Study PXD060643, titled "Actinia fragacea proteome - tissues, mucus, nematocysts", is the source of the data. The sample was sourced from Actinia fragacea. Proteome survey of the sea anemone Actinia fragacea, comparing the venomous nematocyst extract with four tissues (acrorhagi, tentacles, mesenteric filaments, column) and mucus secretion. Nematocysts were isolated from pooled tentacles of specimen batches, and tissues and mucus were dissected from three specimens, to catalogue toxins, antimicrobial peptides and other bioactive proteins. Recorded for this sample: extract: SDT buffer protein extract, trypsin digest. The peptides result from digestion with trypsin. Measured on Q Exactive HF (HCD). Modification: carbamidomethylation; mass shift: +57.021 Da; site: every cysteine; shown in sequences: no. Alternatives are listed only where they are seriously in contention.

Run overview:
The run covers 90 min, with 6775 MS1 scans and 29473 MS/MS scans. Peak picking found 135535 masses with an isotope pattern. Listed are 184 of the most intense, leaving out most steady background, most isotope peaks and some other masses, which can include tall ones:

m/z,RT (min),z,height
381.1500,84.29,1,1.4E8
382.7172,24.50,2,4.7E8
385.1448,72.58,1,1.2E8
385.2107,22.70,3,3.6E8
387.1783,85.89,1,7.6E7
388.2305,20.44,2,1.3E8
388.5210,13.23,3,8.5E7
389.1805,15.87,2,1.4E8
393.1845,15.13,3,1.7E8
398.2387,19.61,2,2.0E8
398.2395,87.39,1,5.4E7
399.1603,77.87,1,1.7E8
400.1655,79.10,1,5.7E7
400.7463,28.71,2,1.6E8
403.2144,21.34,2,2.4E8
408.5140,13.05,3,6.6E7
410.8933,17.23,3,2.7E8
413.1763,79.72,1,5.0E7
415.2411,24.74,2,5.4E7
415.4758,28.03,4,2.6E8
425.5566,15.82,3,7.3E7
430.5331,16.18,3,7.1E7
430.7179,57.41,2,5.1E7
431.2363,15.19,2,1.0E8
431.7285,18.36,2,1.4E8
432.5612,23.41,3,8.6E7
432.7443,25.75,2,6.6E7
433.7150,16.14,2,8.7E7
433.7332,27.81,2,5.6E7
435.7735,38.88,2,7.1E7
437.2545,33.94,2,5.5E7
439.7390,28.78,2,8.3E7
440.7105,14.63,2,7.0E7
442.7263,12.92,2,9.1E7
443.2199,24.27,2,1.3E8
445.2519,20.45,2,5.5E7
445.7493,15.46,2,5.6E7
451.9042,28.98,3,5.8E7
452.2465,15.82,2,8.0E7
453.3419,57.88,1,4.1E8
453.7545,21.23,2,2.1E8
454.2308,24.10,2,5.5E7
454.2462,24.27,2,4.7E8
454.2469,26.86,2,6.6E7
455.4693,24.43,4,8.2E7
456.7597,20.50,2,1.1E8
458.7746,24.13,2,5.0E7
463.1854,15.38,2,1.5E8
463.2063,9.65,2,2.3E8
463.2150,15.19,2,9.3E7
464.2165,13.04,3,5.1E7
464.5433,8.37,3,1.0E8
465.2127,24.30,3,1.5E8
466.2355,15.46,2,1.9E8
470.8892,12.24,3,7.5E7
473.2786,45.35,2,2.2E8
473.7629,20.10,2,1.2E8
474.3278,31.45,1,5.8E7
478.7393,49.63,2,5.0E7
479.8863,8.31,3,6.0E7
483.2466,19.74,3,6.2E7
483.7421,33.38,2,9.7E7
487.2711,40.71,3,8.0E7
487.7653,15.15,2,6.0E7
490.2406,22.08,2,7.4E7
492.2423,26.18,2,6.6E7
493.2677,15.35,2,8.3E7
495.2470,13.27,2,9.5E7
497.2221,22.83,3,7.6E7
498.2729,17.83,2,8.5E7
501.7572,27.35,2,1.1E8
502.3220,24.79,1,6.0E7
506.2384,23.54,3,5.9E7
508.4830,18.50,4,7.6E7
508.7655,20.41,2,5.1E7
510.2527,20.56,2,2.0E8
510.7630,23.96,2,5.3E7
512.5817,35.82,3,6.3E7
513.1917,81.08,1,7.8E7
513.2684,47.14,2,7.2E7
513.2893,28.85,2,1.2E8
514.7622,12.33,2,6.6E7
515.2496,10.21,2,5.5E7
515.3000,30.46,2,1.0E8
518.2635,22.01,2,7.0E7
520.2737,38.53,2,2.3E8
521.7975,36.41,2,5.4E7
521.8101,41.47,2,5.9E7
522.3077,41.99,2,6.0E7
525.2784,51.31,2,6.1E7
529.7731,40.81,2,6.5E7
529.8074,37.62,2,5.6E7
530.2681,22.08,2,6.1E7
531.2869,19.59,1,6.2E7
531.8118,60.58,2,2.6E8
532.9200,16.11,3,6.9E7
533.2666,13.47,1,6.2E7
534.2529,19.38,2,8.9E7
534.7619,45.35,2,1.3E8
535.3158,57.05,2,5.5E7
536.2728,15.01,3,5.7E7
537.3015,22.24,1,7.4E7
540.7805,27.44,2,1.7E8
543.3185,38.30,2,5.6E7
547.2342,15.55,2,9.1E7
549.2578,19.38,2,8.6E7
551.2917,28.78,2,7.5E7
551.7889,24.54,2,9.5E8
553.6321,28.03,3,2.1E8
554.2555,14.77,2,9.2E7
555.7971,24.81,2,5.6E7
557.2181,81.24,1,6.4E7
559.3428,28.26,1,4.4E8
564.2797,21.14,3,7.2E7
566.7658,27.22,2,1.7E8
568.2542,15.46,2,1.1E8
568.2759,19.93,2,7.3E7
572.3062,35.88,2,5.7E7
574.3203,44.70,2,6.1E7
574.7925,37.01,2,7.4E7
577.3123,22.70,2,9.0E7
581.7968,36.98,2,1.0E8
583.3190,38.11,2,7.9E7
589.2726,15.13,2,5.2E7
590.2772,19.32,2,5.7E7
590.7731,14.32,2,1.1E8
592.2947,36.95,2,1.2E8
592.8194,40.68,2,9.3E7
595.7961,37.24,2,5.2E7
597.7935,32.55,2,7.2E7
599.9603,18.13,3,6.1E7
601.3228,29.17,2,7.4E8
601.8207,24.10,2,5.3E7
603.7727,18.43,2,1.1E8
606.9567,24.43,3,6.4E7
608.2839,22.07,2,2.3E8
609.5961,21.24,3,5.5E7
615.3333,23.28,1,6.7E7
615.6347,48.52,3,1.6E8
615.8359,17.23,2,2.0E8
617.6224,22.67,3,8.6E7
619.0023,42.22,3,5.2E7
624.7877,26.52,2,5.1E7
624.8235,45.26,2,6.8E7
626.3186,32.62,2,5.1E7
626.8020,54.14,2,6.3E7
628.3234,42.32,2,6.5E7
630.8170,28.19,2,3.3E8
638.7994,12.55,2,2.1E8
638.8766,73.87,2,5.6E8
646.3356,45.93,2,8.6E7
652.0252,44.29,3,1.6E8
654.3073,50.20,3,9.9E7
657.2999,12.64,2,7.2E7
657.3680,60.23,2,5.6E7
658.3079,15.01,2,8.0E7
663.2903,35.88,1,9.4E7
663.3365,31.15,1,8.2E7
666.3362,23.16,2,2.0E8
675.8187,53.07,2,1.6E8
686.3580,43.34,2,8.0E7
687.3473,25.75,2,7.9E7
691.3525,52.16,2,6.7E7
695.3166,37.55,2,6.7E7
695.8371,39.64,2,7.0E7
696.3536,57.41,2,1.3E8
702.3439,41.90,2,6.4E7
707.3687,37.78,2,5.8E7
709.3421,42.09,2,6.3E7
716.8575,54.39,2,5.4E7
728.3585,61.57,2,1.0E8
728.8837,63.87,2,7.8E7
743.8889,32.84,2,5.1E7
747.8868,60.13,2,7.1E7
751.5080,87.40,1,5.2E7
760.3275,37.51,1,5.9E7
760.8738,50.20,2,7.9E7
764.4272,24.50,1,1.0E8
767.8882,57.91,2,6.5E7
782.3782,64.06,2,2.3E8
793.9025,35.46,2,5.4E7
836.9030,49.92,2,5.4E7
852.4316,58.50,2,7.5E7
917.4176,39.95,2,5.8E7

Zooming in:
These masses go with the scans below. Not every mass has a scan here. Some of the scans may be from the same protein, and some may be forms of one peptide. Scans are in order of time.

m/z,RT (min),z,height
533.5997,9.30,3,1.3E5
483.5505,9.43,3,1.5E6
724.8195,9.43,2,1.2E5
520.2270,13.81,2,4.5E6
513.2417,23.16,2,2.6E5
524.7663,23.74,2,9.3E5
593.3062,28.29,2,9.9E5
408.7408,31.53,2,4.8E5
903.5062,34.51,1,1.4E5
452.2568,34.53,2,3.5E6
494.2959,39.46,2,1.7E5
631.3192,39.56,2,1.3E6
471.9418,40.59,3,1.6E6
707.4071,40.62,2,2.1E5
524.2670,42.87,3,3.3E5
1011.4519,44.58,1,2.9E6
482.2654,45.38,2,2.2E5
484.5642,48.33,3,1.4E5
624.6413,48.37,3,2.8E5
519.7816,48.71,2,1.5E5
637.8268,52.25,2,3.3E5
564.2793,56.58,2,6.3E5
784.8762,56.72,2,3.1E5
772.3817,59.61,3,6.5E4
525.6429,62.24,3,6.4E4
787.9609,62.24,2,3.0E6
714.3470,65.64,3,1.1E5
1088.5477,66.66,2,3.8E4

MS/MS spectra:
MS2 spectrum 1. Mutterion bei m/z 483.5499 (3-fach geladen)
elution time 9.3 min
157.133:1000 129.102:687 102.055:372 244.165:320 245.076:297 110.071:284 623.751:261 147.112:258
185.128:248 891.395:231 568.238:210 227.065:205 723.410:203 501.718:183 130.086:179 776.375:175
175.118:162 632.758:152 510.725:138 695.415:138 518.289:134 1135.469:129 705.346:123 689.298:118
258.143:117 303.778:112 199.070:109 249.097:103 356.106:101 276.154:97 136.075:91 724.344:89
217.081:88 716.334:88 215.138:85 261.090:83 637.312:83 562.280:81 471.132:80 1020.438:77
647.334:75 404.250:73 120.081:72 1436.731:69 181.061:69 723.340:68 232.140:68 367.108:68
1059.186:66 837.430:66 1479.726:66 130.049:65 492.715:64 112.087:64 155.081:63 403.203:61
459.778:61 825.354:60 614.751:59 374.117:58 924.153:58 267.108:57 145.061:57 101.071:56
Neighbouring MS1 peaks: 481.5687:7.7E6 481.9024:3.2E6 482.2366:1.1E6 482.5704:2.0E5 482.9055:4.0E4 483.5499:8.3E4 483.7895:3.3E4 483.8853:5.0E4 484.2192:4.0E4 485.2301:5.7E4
Identified fragments: y1 at 147.112, y2 at 276.154, y3 at 404.250, y4 at 518.289, y5 at 647.334, y6 at 776.375, y7 at 891.395, y8 at 1020.438, y8^2+ at 510.725, y9 at 1135.469, y9^2+ at 568.238, y10^2+ at 632.758, y11^2+ at 689.298, b2 at 185.128, y1-H2O at 129.102, y1-NH3 at 130.086, y2-H2O at 258.143, y8-H2O^2+ at 501.718, y10-H2O^2+ at 623.751, a2 at 157.133, internal ED-CO at 217.081, internal ED-H2O at 227.065, internal ED at 245.076, internal EDE-H2O at 356.106, internal EDE at 374.117, imm. E at 102.055
Top hit: ALEDEDEENKEK (prob. 99%)
Protein: Protein phosphatase inhibitor 2-like (LOC116294811, A0A6P8I0D8, Actinia tenebrosa)

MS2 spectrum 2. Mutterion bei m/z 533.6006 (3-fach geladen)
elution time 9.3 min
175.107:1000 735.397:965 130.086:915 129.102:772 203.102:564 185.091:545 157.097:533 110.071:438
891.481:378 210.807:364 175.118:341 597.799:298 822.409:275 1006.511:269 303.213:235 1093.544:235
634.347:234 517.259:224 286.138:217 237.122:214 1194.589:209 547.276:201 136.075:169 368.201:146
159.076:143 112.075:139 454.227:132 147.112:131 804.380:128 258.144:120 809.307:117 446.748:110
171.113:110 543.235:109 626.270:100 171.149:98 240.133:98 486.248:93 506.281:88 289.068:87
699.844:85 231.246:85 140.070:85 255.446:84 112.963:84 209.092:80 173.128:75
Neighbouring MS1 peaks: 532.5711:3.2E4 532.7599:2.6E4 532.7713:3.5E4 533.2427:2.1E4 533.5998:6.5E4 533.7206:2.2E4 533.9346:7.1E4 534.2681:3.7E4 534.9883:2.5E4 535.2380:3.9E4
Identified fragments: y1 at 175.118, y2 at 303.213, y5 at 634.347, y6 at 735.397, y6^2+ at 368.201, y8 at 891.481, y9 at 1006.511, y10 at 1093.544, y10^2+ at 547.276, y11 at 1194.589, y11^2+ at 597.799, b2 at 203.102, b2-H2O at 185.091, b3-H2O at 286.138, a2 at 175.107, internal GV-CO at 129.102, internal GV at 157.097, internal EK-H2O at 240.133, internal EK at 258.144
Top hit: TTTTTSDGVTTTEKR (prob. 99%)
Protein: Microtubule-associated protein 1B-like (LOC116297751, A0A6P8IAZ9, Actinia tenebrosa)

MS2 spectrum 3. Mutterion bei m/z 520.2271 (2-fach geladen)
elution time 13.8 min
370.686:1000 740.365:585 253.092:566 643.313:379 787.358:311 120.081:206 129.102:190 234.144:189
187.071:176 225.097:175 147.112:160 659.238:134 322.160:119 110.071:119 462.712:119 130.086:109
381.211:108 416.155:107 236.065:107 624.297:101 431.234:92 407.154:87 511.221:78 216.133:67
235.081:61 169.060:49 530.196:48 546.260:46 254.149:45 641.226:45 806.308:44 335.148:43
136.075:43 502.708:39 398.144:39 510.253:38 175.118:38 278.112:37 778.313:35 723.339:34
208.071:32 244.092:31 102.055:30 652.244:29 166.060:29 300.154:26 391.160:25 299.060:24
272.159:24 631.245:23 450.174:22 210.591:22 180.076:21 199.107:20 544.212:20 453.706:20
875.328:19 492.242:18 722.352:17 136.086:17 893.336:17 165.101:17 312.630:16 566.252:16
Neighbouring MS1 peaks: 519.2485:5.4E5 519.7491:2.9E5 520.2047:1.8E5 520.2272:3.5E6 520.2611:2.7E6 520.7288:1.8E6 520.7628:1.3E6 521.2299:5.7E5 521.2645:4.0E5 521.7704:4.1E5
Identified fragments: y1 at 147.112, y2 at 234.144, y3 at 381.211, y4 at 510.253, y5 at 624.297, y6 at 787.358, y7^2+ at 462.712, b2 at 253.092, b3 at 416.155, b4 at 530.196, b5 at 659.238, b6 at 806.308, b7 at 893.336, y1-H2O at 129.102, y1-NH3 at 130.086, y2-H2O at 216.133, y4-H2O at 492.242, y7-H2O^2+ at 453.706, b2-H2O at 235.081, b3-H2O at 398.144, b5-H2O at 641.226, b7-H2O at 875.328, a2 at 225.097, a5 at 631.245, a6 at 778.313, parent-H2O^2+ at 511.221, internal NE at 244.092, internal YN at 278.112, internal NEF at 391.160, internal YNE at 407.154, internal HYNE at 544.212, imm. E at 102.055, imm. H at 110.071, imm. F at 120.081, imm. Y at 136.075
Top hit: DHYNEFSK (prob. 99%)
Protein: Protein phosphatase inhibitor 2-like (LOC116294811, A0A6P8I0D8, Actinia tenebrosa)
Apparently also in the isolation window: EGIPPDQQR [z=2] - y1 at 175.118, b2 at 187.071, b3 at 300.154, y3 at 431.234, y4 at 546.260, y5 at 643.313, y6 at 740.365

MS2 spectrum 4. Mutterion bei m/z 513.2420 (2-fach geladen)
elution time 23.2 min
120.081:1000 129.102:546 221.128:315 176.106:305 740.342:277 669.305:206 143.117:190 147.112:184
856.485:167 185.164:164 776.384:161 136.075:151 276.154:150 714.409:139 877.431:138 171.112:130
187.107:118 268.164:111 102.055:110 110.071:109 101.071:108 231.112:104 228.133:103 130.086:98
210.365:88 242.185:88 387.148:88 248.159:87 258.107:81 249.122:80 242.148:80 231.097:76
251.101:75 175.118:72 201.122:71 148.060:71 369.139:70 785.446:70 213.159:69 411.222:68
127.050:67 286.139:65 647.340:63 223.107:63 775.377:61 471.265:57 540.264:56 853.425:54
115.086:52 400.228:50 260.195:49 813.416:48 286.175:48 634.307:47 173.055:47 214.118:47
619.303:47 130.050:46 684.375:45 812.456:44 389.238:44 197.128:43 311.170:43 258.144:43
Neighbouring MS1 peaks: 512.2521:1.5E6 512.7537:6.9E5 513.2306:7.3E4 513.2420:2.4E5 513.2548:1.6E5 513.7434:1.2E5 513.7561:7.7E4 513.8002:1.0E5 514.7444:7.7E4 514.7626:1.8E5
Identified fragments: y1 at 147.112, y2 at 248.159, y3 at 411.222, y4 at 540.264, y5 at 669.305, y6 at 740.342, y7 at 853.425, b2 at 173.055, b3 at 286.139, y1-H2O at 129.102, y1-NH3 at 130.086, a3 at 258.144, imm. E at 102.055, imm. Y at 136.075
Top hit: GDLAEEYTK (prob. 99%)
Protein: E2 ubiquitin-conjugating enzyme (LOC116296149, A0A6P8I5F4, Actinia tenebrosa)

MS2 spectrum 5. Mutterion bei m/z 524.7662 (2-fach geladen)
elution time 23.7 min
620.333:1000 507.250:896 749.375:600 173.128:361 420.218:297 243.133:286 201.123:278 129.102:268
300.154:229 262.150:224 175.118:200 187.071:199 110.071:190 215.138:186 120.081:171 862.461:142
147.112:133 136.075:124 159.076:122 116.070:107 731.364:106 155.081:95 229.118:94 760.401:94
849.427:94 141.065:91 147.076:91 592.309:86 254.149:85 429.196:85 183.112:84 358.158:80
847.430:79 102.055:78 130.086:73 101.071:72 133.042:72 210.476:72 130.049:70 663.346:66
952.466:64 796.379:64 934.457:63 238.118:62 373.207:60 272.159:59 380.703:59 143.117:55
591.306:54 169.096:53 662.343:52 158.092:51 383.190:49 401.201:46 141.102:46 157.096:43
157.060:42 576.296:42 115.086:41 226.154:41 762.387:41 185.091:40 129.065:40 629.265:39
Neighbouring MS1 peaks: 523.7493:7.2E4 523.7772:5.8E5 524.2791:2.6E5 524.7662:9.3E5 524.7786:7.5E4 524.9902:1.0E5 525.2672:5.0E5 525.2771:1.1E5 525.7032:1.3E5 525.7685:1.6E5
Identified fragments: y1 at 175.118, y4 at 420.218, y5 at 507.250, y6 at 620.333, y7 at 749.375, y8 at 862.461, b2 at 187.071, b3 at 300.154, b4 at 429.196, y1-NH3 at 158.092, y7-H2O at 731.364, a2 at 159.076, a3 at 272.159, a4 at 401.201, internal LS-CO at 173.128, internal LS-H2O at 183.112, internal LS at 201.123, internal LE-CO at 215.138, internal DL at 229.118, internal LE at 243.133, internal DLE at 358.158, imm. E at 102.055
Top hit: ADLELSGSTR (prob. 99%)
Protein: Integrin alpha-6-like isoform X1 (LOC116297962, A0A6P8IBG7, Actinia tenebrosa)

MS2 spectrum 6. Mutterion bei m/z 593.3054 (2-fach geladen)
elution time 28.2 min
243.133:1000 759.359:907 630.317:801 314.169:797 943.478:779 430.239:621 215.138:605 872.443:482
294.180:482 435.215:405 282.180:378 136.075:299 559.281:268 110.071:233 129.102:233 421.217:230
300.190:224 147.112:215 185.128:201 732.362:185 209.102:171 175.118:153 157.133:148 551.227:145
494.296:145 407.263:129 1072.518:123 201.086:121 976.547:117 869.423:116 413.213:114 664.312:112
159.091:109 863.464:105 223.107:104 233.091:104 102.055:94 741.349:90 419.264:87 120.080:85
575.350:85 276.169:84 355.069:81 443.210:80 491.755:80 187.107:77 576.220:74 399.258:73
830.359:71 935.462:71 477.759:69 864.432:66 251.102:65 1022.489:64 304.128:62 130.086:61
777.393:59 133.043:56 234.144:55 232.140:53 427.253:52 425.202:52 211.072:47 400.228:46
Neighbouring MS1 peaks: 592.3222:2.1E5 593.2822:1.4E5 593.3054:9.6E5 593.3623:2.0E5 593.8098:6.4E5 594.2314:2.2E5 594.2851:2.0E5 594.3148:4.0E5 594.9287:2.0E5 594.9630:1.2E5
Identified fragments: y1 at 175.118, y2 at 232.140, y4 at 430.239, y5 at 559.281, y6 at 630.317, y7 at 759.359, y8 at 872.443, y9 at 943.478, y10 at 1072.518, b2 at 243.133, b3 at 314.169, b4 at 427.253, y4-NH3 at 413.213, y7-H2O at 741.349, a2 at 215.138, a4 at 399.258, internal AL-CO at 157.133, internal AL at 185.128, internal EA at 201.086, internal EALE at 443.210, imm. E at 102.055
Top hit: LEALEAEPTGR (prob. 99%)
Protein: Microtubule-associated protein 1B-like (LOC116297751, A0A6P8IAZ9, Actinia tenebrosa)

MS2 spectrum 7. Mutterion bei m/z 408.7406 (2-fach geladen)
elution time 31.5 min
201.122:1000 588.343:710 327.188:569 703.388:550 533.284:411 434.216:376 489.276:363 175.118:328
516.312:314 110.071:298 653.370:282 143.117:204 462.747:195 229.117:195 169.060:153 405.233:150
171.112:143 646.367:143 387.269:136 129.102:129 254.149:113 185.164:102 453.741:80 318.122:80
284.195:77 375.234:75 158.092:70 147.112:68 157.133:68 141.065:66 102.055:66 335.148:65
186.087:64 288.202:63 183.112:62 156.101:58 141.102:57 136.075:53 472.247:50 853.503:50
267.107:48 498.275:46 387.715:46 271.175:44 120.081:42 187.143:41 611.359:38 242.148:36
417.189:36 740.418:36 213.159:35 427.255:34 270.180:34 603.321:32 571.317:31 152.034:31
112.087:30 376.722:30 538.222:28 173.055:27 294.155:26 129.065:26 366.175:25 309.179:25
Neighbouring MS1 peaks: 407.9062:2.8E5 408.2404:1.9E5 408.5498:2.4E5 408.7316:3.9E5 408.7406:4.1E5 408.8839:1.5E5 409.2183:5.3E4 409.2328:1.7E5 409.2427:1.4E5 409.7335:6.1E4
Identified fragments: y1 at 175.118, y2 at 335.148, y3 at 434.216, y4 at 533.284, y5 at 646.367, y6 at 703.388, b2 at 171.112, b3 at 284.195, y1-NH3 at 158.092, y2-NH3 at 318.122, y3-NH3 at 417.189, a2 at 143.117, internal GLV at 270.180, imm. R-NH3 at 112.087
Top hit: LGLVVCR (prob. 99%)
Protein: U6 snRNA-associated Sm-like protein LSm7 (LOC116290990, A0A6P8HMU2, Actinia tenebrosa)

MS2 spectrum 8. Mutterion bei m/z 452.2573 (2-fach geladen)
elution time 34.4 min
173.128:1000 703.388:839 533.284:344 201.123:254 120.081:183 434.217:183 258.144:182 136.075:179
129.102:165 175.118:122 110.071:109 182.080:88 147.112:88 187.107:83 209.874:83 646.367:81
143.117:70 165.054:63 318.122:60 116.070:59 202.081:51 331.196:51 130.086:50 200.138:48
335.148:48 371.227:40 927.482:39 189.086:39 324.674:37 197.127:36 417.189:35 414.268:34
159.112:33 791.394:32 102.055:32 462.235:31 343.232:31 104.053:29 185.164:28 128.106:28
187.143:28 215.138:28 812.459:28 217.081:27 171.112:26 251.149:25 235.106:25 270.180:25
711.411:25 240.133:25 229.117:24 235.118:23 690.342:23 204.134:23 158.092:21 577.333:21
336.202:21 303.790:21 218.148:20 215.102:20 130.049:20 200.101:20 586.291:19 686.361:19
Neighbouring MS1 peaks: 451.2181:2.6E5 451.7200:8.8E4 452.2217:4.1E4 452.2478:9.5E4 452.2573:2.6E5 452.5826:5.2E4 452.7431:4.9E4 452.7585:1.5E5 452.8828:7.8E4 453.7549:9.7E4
Compared with scan 7, this peptide measures about 87.03 Da heavier. Recurring here: scan 7's y1, y2, y3, y4, y5 and y6. Shifted by that mass: that scan's b2 to 258.144 (b3 here), b3 to 371.227 (b4 here).
Identified fragments: y1 at 175.118, y2 at 335.148, y3 at 434.217, y4 at 533.284, y5 at 646.367, y6 at 703.388, b2 at 201.123, b3 at 258.144, b4 at 371.227, y1-NH3 at 158.092, y2-NH3 at 318.122, y3-NH3 at 417.189, y6-NH3 at 686.361, b3-H2O at 240.133, a2 at 173.128, a4 at 343.232, internal LG-CO at 143.117, internal LG at 171.112, internal GLV at 270.180
Top hit: SLGLVVCR (prob. 99%)
Protein: U6 snRNA-associated Sm-like protein LSm7 (LOC116290990, A0A6P8HMU2, Actinia tenebrosa)

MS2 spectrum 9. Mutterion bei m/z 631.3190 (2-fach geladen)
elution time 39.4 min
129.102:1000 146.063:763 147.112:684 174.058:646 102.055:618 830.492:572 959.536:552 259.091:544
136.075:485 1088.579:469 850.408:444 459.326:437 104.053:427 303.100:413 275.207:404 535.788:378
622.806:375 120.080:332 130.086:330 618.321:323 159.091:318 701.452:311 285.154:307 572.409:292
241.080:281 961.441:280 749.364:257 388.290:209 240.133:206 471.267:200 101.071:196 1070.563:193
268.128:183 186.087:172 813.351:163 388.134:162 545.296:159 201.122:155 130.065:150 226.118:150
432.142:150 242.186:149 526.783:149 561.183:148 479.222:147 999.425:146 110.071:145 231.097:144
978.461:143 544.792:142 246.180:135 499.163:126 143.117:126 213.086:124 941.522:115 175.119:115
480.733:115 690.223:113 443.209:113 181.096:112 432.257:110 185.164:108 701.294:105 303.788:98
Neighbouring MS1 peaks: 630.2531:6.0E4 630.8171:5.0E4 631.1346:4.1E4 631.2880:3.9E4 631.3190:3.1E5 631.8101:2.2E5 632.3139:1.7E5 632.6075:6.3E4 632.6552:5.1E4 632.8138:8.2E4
Identified fragments: y1 at 147.112, y2 at 275.207, y3 at 388.290, y4 at 459.326, y5 at 572.409, y6 at 701.452, y7 at 830.492, y8 at 959.536, y9 at 1088.579, y9^2+ at 544.792, b1 at 174.058, b2 at 303.100, b3 at 432.142, b4 at 561.183, b5 at 690.223, y1-H2O at 129.102, y1-NH3 at 130.086, y8-H2O at 941.522, y8-H2O^2+ at 471.267, y9-H2O at 1070.563, y9-H2O^2+ at 535.788, a1 at 146.063, parent-NH3^2+ at 622.806, internal EE-CO at 231.097, internal EE-H2O at 241.080, internal LK at 242.186, internal EE at 259.091, internal EEE at 388.134, internal EEIA at 443.209, imm. E at 102.055, imm. M at 104.053, y9^2+ isotope at 545.296
Top hit: (ac)-MEEEEIALKK (prob. 99%)
Protein: Microtubule-associated protein 1B-like (LOC116297751, A0A6P8IAZ9, Actinia tenebrosa)

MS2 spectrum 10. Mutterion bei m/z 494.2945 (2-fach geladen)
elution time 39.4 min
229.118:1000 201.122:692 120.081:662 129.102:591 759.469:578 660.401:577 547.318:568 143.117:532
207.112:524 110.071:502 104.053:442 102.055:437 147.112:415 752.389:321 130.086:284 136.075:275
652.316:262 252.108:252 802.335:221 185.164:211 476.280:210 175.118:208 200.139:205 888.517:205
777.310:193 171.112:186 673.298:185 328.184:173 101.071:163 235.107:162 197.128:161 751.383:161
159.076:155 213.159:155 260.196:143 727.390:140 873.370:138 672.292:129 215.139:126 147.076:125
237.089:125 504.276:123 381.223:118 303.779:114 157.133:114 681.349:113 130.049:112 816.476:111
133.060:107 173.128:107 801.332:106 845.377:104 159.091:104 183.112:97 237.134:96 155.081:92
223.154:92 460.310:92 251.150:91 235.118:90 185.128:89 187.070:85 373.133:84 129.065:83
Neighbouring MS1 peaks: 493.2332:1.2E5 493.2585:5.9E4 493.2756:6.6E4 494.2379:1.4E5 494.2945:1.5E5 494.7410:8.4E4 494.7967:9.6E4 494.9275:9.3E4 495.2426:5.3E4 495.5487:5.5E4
Identified fragments: y1 at 175.118, y4 at 476.280, y5 at 547.318, y6 at 660.401, y7 at 759.469, y8 at 888.517, b2 at 229.118, b3 at 328.184, a2 at 201.122, imm. E at 102.055
Top hit: VEVLALTSR (prob. 99%)
Protein: Ornithine aminotransferase (LOC116303457, A0A6P8IRH7, Actinia tenebrosa)

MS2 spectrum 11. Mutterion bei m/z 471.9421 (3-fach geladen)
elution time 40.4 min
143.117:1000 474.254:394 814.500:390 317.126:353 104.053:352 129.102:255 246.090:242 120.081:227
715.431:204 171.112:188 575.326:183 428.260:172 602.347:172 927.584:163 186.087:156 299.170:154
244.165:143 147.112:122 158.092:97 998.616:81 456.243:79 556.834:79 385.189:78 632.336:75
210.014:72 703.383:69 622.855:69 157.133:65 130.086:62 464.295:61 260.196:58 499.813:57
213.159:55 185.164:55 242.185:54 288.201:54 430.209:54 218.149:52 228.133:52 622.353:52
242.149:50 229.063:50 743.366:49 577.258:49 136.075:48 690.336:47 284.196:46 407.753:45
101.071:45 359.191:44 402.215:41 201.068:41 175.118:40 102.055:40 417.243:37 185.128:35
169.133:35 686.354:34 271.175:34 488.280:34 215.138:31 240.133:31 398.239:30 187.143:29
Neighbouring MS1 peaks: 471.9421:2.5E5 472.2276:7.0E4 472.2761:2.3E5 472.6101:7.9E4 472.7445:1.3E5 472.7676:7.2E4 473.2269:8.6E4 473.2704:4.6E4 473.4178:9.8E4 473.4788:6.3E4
Identified fragments: y1 at 147.112, y4 at 474.254, y5 at 602.347, y6 at 715.431, y7 at 814.500, y7^2+ at 407.753, y8 at 927.584, y8^2+ at 464.295, y9 at 998.616, y9^2+ at 499.813, y10^2+ at 556.834, y11^2+ at 622.353, b2 at 171.112, y1-H2O at 129.102, y1-NH3 at 130.086, y3-H2O at 359.191, y4-H2O at 456.243, a2 at 143.117, internal AI-CO at 157.133, internal NA-CO at 158.092, internal AI at 185.128, internal IV-CO at 185.164, internal NA at 186.087, internal IV at 213.159, internal IK at 242.185, internal MN at 246.090, internal AIV at 284.196, internal NAI at 299.170, internal MNA at 317.126, internal NAIV at 398.239, internal LMNA at 430.209, imm. E at 102.055, imm. M at 104.053, y11^2+ isotope at 622.855
Top hit: GLMNAIVIKPTEK (prob. 99%)
Protein: Ornithine aminotransferase (LOC116303457, A0A6P8IRH7, Actinia tenebrosa)

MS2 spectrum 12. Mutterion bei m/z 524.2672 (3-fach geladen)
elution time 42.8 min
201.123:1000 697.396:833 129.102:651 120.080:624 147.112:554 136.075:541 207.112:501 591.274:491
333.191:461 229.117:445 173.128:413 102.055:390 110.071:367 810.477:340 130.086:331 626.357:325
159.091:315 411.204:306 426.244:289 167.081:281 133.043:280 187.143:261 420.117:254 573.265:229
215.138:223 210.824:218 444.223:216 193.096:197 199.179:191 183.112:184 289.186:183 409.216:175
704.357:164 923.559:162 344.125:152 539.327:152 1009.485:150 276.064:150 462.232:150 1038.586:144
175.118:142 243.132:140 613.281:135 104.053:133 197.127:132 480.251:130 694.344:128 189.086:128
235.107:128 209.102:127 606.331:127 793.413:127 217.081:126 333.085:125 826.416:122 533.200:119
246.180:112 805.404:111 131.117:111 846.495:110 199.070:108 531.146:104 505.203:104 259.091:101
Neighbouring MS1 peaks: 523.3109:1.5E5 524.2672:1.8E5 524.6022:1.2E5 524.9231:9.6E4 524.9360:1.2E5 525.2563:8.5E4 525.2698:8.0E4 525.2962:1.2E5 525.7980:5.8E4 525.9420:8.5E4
Identified fragments: y1 at 147.112, y3 at 289.186, y4 at 426.244, y5 at 539.327, y6 at 626.357, y7 at 697.396, y8 at 810.477, y9 at 923.559, y10 at 1038.586, b2 at 229.117, b5 at 533.200, y1-H2O at 129.102, y1-NH3 at 130.086, y4-NH3 at 409.216, a2 at 201.123, a5 at 505.203, internal GCD at 333.085, internal SGCD at 420.117, imm. E at 102.055, imm. H at 110.071, imm. C(cam) at 133.043
Top hit: VESGCDLLASIHAAK (prob. 99%)
Protein: SLIT-ROBO Rho GTPase-activating protein 1-like (LOC116297767, A0A6P8IB07, Actinia tenebrosa)

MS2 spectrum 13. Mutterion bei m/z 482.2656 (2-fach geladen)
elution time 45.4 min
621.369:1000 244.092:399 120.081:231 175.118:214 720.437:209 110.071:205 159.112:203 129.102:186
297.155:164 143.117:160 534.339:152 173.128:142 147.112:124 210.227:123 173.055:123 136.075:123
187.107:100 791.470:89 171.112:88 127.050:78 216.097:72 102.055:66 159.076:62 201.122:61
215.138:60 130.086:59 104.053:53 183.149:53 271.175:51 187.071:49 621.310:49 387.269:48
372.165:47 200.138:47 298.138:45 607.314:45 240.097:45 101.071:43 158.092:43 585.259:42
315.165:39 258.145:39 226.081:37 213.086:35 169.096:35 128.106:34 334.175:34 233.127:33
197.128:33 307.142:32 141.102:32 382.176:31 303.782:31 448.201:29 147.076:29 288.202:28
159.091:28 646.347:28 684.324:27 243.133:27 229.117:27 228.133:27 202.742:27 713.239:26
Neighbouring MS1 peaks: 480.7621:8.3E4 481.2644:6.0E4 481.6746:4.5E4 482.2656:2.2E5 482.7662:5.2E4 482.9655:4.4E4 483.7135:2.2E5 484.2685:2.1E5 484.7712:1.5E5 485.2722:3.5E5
Identified fragments: y1 at 175.118, y2 at 288.202, y3 at 387.269, y4 at 534.339, y5 at 621.369, y6 at 720.437, y7 at 791.470, b2 at 173.055, b3 at 244.092, y1-NH3 at 158.092, y2-NH3 at 271.175, b3-H2O at 226.081, a3 at 216.097, internal AV-CO at 143.117, internal DA-CO at 159.076, internal VS-CO at 159.112, internal VS-H2O at 169.096, internal AV at 171.112, internal DA at 187.071, internal VS at 187.107, internal AVS at 258.145, internal VSF at 334.175, imm. F at 120.081
Top hit: GDAVSFVLR (prob. 99%)
Protein: Integrin alpha-6-like isoform X1 (LOC116297962, A0A6P8IBG7, Actinia tenebrosa)

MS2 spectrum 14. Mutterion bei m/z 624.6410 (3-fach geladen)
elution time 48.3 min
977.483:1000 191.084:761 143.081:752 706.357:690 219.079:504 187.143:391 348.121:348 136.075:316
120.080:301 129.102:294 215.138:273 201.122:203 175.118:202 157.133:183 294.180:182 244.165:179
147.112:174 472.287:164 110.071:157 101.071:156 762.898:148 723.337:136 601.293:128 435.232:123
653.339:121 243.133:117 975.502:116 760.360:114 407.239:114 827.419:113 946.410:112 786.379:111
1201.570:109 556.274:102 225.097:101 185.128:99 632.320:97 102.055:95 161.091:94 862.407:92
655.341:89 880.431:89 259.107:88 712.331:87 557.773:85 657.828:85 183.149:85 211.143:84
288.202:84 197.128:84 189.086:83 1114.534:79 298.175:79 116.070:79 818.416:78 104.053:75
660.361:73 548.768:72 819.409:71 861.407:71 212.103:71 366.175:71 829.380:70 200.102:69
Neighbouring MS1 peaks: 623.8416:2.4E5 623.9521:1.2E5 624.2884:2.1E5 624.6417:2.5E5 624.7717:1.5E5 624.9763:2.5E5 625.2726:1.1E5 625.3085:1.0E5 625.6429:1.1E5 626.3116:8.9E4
Identified fragments: y1 at 175.118, y4 at 472.287, y7 at 880.431, y8 at 977.483, y9 at 1114.534, y9^2+ at 557.773, y10 at 1201.570, y10^2+ at 601.293, y11^2+ at 657.828, y12^2+ at 706.357, y13^2+ at 762.898, y14^2+ at 827.419, b2 at 219.079, b3 at 348.121, y9-H2O^2+ at 548.768, y14-H2O^2+ at 818.416, a2 at 191.084, internal LP-CO at 183.149, internal PV at 197.128, internal IS at 201.122, internal LP at 211.143, internal PN at 212.103, internal EL-CO at 215.138, internal SH at 225.097, internal EL at 243.133, internal PIS at 298.175, internal PISH at 435.232, imm. E at 102.055, imm. M at 104.053, imm. H at 110.071, imm. Y at 136.075
Top hit: SMELPISHPNYMPVTR (prob. 99%)
Protein: Uncharacterized protein LOC116294985 (LOC116294985, A0A6P8I0Y9, Actinia tenebrosa)

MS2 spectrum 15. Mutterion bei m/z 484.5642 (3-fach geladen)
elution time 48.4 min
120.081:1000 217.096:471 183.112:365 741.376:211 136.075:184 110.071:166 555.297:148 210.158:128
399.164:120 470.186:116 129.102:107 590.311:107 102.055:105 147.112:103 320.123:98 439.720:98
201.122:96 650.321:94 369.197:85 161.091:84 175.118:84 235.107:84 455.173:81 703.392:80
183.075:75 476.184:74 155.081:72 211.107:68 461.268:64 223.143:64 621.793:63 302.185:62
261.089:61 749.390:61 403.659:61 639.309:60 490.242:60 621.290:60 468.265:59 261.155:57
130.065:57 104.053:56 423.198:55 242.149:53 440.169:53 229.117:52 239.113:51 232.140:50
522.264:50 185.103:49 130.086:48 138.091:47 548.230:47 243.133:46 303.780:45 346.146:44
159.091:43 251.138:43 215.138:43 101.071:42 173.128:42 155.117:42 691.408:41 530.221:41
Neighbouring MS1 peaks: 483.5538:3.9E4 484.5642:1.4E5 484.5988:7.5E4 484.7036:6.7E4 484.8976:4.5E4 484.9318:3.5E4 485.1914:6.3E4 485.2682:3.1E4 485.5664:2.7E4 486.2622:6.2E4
Identified fragments: y1 at 175.118, y2 at 232.140, y3 at 369.197, y3^2+ at 185.103, y4 at 468.265, y5 at 555.297, y6 at 741.376, y7^2+ at 439.720, y8^2+ at 490.242, y10^2+ at 621.290, b2 at 211.107, a2 at 183.112, imm. Q at 101.071, imm. H at 110.071, imm. F at 120.081, imm. W at 159.091, y10^2+ isotope at 621.793
Top hit: (pyro)-QVDFTHWSVHGR (prob. 99%)
Protein: Uncharacterized protein LOC116294985 (LOC116294985, A0A6P8I0Y9, Actinia tenebrosa)

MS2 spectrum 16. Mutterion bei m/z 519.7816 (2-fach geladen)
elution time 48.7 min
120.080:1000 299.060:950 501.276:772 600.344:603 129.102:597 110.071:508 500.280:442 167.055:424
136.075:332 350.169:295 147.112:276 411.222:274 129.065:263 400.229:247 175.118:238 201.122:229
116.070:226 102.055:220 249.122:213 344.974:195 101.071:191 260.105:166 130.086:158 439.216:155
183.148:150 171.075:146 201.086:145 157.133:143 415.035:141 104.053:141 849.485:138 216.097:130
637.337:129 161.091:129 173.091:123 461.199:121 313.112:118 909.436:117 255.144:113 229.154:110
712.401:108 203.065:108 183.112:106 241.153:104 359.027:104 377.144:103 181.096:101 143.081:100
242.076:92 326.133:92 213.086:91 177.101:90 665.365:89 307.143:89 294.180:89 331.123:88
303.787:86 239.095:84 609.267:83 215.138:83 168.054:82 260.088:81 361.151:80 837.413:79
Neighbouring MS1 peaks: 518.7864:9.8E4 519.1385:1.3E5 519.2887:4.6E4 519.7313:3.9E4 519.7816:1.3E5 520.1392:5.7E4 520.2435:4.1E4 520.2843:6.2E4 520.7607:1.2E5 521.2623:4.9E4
Identified fragments: y1 at 175.118, y4 at 400.229, y5 at 501.276, y6 at 600.344, b3 at 326.133, b4 at 439.216, y2-NH3 at 255.144, a2 at 183.112, a4 at 411.222, imm. Q at 101.071
Top hit: (pyro)-QVDIVTGAPR (prob. 99%)
Protein: Integrin alpha-6-like isoform X1 (LOC116297962, A0A6P8IBG7, Actinia tenebrosa)

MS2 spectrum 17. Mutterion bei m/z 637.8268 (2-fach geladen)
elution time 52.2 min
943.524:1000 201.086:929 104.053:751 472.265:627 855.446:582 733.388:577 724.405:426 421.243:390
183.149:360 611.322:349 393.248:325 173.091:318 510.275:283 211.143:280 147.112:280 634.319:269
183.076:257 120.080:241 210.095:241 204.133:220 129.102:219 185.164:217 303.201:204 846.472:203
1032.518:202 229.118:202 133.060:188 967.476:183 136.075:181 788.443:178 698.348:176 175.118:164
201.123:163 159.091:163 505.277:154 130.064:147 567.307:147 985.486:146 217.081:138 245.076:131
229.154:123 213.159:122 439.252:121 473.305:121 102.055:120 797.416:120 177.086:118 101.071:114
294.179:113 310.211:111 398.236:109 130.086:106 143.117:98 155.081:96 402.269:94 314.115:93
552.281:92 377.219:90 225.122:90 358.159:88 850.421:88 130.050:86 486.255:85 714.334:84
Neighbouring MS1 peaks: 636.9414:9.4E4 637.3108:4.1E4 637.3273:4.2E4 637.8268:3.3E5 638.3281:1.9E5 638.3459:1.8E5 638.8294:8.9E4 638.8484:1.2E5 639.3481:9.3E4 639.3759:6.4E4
Identified fragments: y1 at 147.112, y3 at 377.219, y4 at 505.277, y5 at 634.319, y6 at 733.388, y7 at 846.472, y8 at 943.524, y8^2+ at 472.265, b2 at 201.086, y1-H2O at 129.102, y1-NH3 at 130.086, y2-NH3 at 229.154, b2-H2O at 183.076, b3-H2O at 314.115, a1 at 102.055, a2 at 173.091, internal PL-CO at 183.149, internal LV-CO at 185.164, internal VE-CO at 201.123, internal PL at 211.143, internal LV at 213.159, internal VE at 229.118, internal PLV at 310.211, internal PLVE at 439.252, internal PLVEQ at 567.307, internal PLVEQM at 698.348, imm. Q at 101.071, imm. M at 104.053
Top hit: EAMPLVEQMVK (prob. 99%)
Protein: Uncharacterized protein LOC116301600 isoform X1 (LOC116301600, A0A6P8III6, Actinia tenebrosa)

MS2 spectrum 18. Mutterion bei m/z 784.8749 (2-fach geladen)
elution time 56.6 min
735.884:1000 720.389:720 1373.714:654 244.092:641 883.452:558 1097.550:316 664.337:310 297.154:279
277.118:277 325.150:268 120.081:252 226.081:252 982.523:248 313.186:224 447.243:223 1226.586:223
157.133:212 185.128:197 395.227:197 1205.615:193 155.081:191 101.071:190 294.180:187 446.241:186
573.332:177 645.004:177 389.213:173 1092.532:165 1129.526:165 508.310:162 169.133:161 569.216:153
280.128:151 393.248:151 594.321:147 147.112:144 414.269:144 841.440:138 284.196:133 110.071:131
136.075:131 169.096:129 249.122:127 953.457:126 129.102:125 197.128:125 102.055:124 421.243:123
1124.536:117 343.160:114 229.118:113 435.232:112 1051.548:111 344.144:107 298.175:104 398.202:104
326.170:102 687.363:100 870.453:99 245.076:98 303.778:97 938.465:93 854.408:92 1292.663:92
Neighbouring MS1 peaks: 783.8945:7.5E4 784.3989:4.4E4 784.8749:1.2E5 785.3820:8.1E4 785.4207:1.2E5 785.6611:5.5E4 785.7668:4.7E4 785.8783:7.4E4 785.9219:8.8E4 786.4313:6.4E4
Identified fragments: y1 at 147.112, y2 at 294.180, y3 at 395.227, y4 at 508.310, y6 at 720.389, y7 at 883.452, y8 at 982.523, y9 at 1097.550, y10 at 1226.586, b2 at 244.092, b3 at 343.160, y1-H2O at 129.102, b2-H2O at 226.081, b3-H2O at 325.150, b5-H2O at 569.216, a1 at 102.055, internal PDI at 326.170, internal VED at 344.144, imm. F at 120.081, imm. Y at 136.075
Top hit: ENVEDVYPDITFK (prob. 99%)
Protein: Integrin alpha-6-like isoform X1 (LOC116297962, A0A6P8IBG7, Actinia tenebrosa)

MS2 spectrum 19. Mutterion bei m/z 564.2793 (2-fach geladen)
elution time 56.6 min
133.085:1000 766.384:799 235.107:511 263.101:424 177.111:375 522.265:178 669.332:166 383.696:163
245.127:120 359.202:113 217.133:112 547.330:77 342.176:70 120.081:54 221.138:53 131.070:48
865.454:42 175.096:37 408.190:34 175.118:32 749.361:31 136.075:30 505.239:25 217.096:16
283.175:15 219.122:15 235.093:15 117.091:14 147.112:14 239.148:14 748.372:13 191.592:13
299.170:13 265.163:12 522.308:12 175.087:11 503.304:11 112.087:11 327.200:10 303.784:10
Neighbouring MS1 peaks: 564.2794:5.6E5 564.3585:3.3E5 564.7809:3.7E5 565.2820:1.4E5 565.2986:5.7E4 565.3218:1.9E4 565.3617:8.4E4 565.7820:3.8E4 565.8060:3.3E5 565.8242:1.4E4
Identified fragments: y1 at 175.118, y3 at 359.202, y4 at 522.265, y5 at 669.332, y6 at 766.384, y6^2+ at 383.696, y7 at 865.454, b2 at 263.101, y3-NH3 at 342.176, y4-NH3 at 505.239, y6-H2O at 748.372, y6-NH3 at 749.361, a2 at 235.107, internal PF-CO at 217.133, internal PF at 245.127, internal PFY at 408.190, imm. R-NH3 at 112.087, imm. F at 120.081, imm. Y at 136.075
Top hit: DFVPFYPSR (prob. 99%)
Protein: Uncharacterized protein LOC116294985 (LOC116294985, A0A6P8I0Y9, Actinia tenebrosa)

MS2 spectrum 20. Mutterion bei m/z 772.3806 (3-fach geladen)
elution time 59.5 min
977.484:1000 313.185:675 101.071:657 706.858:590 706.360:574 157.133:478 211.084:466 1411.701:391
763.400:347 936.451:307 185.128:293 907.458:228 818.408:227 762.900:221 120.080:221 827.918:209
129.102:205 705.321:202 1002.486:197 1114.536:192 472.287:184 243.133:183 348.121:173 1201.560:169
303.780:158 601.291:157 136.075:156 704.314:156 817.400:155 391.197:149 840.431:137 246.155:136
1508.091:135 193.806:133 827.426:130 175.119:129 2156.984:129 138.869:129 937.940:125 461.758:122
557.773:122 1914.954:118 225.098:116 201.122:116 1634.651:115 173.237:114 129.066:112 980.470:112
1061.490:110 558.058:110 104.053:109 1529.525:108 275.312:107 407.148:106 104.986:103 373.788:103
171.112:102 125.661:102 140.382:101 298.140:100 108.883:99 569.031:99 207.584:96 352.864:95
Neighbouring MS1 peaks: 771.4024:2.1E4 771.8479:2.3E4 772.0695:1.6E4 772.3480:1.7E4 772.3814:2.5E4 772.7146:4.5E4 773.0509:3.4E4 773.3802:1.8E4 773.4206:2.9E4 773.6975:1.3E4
Relative to scan 14, the neutral mass is about 443.22 Da heavier. Shared peaks include scan 14's y8, y9, y9^2+, y10, y10^2+, y12^2+, y13^2+ and y14^2+.
Identified fragments: y1 at 175.119, y4 at 472.287, y8 at 977.484, y9 at 1114.536, y9^2+ at 557.773, y10 at 1201.560, y10^2+ at 601.291, y12 at 1411.701, y12^2+ at 706.360, y13^2+ at 762.900, y14^2+ at 827.426, y16^2+ at 936.451, b2 at 185.128, b3 at 313.185, y14-H2O^2+ at 818.408, a2 at 157.133, internal IS at 201.122, internal SH at 225.098, internal EL at 243.133, internal SME at 348.121, imm. Q at 101.071, imm. M at 104.053, imm. Y at 136.075, y12^2+ isotope at 706.858, y13^2+ isotope at 763.400
Top hit: AIQMSMELPISHPNYMPVTR (prob. 99%)
Protein: Uncharacterized protein LOC116294985 (LOC116294985, A0A6P8I0Y9, Actinia tenebrosa)

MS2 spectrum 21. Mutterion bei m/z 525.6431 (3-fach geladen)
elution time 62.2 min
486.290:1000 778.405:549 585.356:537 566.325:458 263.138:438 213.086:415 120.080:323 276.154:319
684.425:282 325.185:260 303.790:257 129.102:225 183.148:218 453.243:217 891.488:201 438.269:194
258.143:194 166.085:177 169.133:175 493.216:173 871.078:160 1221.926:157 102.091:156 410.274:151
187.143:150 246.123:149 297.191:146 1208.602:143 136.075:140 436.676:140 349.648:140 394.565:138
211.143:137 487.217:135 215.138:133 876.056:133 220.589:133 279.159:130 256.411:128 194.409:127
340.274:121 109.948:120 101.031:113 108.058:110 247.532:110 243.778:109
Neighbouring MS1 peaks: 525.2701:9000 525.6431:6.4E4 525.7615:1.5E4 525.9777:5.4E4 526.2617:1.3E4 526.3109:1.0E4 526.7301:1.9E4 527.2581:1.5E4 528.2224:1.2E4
Identified fragments: y2 at 276.154, y4 at 486.290, y5 at 585.356, y6 at 684.425, b2 at 211.143, b4 at 325.185, b5 at 438.269, b6 at 566.325, b8 at 778.405, b9 at 891.488, y1-H2O at 129.102, y2-H2O at 258.143, a2 at 183.148, a4 at 297.191, a5 at 410.274, internal PD at 213.086, internal PGGIQ at 453.243
Top hit: LPGGIQPDLVVPIEK (prob. 98%)
Protein: Uncharacterized protein LOC116294985 (LOC116294985, A0A6P8I0Y9, Actinia tenebrosa)

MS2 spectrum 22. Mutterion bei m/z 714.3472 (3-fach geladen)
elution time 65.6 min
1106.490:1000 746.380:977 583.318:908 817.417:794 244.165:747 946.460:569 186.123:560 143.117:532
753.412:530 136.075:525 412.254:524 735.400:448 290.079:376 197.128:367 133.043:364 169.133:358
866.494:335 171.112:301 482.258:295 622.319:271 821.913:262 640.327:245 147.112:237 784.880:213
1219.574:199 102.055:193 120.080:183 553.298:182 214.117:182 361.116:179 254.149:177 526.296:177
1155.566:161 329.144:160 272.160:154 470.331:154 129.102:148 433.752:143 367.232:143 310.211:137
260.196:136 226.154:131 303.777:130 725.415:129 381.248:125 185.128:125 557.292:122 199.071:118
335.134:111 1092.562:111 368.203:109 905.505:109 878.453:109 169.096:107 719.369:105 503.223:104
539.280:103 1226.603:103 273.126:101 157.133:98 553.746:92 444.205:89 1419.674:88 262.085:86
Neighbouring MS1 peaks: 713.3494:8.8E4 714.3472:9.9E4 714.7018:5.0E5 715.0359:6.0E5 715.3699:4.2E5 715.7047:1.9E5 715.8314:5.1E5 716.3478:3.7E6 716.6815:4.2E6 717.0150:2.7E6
Identified fragments: y1 at 147.112, y2 at 260.196, y4 at 470.331, y13^2+ at 784.880, b2 at 214.117, b3 at 329.144, y1-H2O at 129.102, a2 at 186.123, imm. E at 102.055
Top hit: NVDMISEMIQEHDEPILK (prob. 90%)
Protein: Nucleosome assembly protein 1-like 1 (LOC116308635, A0A6P8J4J7, Actinia tenebrosa)
Apparently also in the isolation window: AVPVLGDASLLCEAYGNPAPK [z=3] - b2 at 171.112, y2 at 244.165, b4 at 367.232, y4 at 412.254, y5 at 526.296, y6 at 583.318, y7 at 746.380, y8 at 817.417, y9 at 946.460, y10 at 1106.490, y11 at 1219.574

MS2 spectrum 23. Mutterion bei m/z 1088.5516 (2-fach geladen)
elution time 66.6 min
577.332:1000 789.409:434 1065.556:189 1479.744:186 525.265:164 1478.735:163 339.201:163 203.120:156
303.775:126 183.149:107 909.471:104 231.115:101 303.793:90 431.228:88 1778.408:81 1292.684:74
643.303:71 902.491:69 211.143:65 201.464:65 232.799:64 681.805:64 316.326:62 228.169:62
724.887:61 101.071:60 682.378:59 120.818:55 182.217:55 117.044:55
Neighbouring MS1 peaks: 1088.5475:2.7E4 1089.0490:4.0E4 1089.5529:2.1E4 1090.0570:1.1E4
Identified fragments: y5 at 577.332, y7 at 789.409, y8 at 902.491, y9 at 1065.556, y12 at 1292.684, y14 at 1478.735, b2 at 231.115, a2 at 203.120, internal PI-CO at 183.149, internal PI at 211.143, internal PIQ at 339.201, internal PGYL at 431.228, internal PIQGE at 525.265, internal PDPGYL at 643.303, imm. Q at 101.071, y14 isotope at 1479.744
Top hit: MVEPIQGEAGVYIPDPGYLK (prob. 90%)
Protein: Ornithine aminotransferase (LOC116303457, A0A6P8IRH7, Actinia tenebrosa)

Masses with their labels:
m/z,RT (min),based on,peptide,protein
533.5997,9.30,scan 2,TTTTTSDGVTTTEKR,Microtubule-associated protein 1B-like (A0A6P8IAZ9)
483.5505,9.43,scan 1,ALEDEDEENKEK,Protein phosphatase inhibitor 2-like (A0A6P8I0D8)
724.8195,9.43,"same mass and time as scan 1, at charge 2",ALEDEDEENKEK,Protein phosphatase inhibitor 2-like (A0A6P8I0D8)
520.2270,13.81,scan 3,DHYNEFSK,Protein phosphatase inhibitor 2-like (A0A6P8I0D8)
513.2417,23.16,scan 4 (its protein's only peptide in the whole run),GDLAEEYTK,E2 ubiquitin-conjugating enzyme (A0A6P8I5F4) (rests on one peptide)
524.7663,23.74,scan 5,ADLELSGSTR,Integrin alpha-6-like isoform X1 (A0A6P8IBG7)
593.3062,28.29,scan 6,LEALEAEPTGR,Microtubule-associated protein 1B-like (A0A6P8IAZ9)
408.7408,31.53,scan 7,LGLVVCR,U6 snRNA-associated Sm-like protein LSm7 (A0A6P8HMU2)
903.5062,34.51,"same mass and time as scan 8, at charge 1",SLGLVVCR,U6 snRNA-associated Sm-like protein LSm7 (A0A6P8HMU2)
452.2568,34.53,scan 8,SLGLVVCR,U6 snRNA-associated Sm-like protein LSm7 (A0A6P8HMU2)
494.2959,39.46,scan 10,VEVLALTSR,Ornithine aminotransferase (A0A6P8IRH7)
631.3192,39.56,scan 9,(ac)-MEEEEIALKK,Microtubule-associated protein 1B-like (A0A6P8IAZ9)
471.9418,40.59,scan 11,GLMNAIVIKPTEK,Ornithine aminotransferase (A0A6P8IRH7)
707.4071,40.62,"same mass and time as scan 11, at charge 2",GLMNAIVIKPTEK,Ornithine aminotransferase (A0A6P8IRH7)
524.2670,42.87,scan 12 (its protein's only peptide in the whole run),VESGCDLLASIHAAK,SLIT-ROBO Rho GTPase-activating protein 1-like (A0A6P8IB07) (rests on one peptide)
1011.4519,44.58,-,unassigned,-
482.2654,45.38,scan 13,GDAVSFVLR,Integrin alpha-6-like isoform X1 (A0A6P8IBG7)
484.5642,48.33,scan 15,(pyro)-QVDFTHWSVHGR,Uncharacterized protein LOC116294985 (A0A6P8I0Y9)
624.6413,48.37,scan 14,SMELPISHPNYMPVTR,Uncharacterized protein LOC116294985 (A0A6P8I0Y9)
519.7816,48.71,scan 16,(pyro)-QVDIVTGAPR,Integrin alpha-6-like isoform X1 (A0A6P8IBG7)
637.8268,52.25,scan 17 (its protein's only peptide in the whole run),EAMPLVEQMVK,Uncharacterized protein LOC116301600 isoform X1 (A0A6P8III6) (rests on one peptide)
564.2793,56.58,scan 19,DFVPFYPSR,Uncharacterized protein LOC116294985 (A0A6P8I0Y9)
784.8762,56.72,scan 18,ENVEDVYPDITFK,Integrin alpha-6-like isoform X1 (A0A6P8IBG7)
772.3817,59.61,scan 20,AIQMSMELPISHPNYMPVTR,Uncharacterized protein LOC116294985 (A0A6P8I0Y9)
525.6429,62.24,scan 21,LPGGIQPDLVVPIEK,Uncharacterized protein LOC116294985 (A0A6P8I0Y9)
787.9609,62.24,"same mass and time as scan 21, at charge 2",LPGGIQPDLVVPIEK,Uncharacterized protein LOC116294985 (A0A6P8I0Y9)
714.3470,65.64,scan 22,NVDMISEMIQEHDEPILK,Nucleosome assembly protein 1-like 1 (A0A6P8J4J7)
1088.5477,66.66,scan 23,MVEPIQGEAGVYIPDPGYLK,Ornithine aminotransferase (A0A6P8IRH7)

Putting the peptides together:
- Scans 1 and 3: 2 peptides of Protein phosphatase inhibitor 2-like (LOC116294811, A0A6P8I0D8, Actinia tenebrosa). These scans cover residues 147-154 and 168-179 of its 187 residues.
- Scans 2, 6 and 9: 3 peptides of Microtubule-associated protein 1B-like (LOC116297751, A0A6P8IAZ9, Actinia tenebrosa). These scans cover residues 1-10, 36-46 and 59-73 of its 908 residues.
- Scans 5, 13, 16 and 18: 4 peptides of Integrin alpha-6-like isoform X1 (LOC116297962, A0A6P8IBG7, Actinia tenebrosa). These scans cover residues 280-289, 602-614, 808-817 and 974-982 of its 1100 residues.
- Scans 7 and 8: 2 peptides of U6 snRNA-associated Sm-like protein LSm7 (LOC116290990, A0A6P8HMU2, Actinia tenebrosa). These scans cover residues 70-77 of its 101 residues.
- Scans 10, 11 and 23: 3 peptides of Ornithine aminotransferase (LOC116303457, A0A6P8IRH7, Actinia tenebrosa). These scans cover residues 98-106, 221-240 and 368-380 of its 433 residues.
- Scans 14, 15, 19, 20 and 21: 5 peptides of Uncharacterized protein LOC116294985 (LOC116294985, A0A6P8I0Y9, Actinia tenebrosa). These scans cover residues 601-620, 721-744 and 898-909 of its 1095 residues.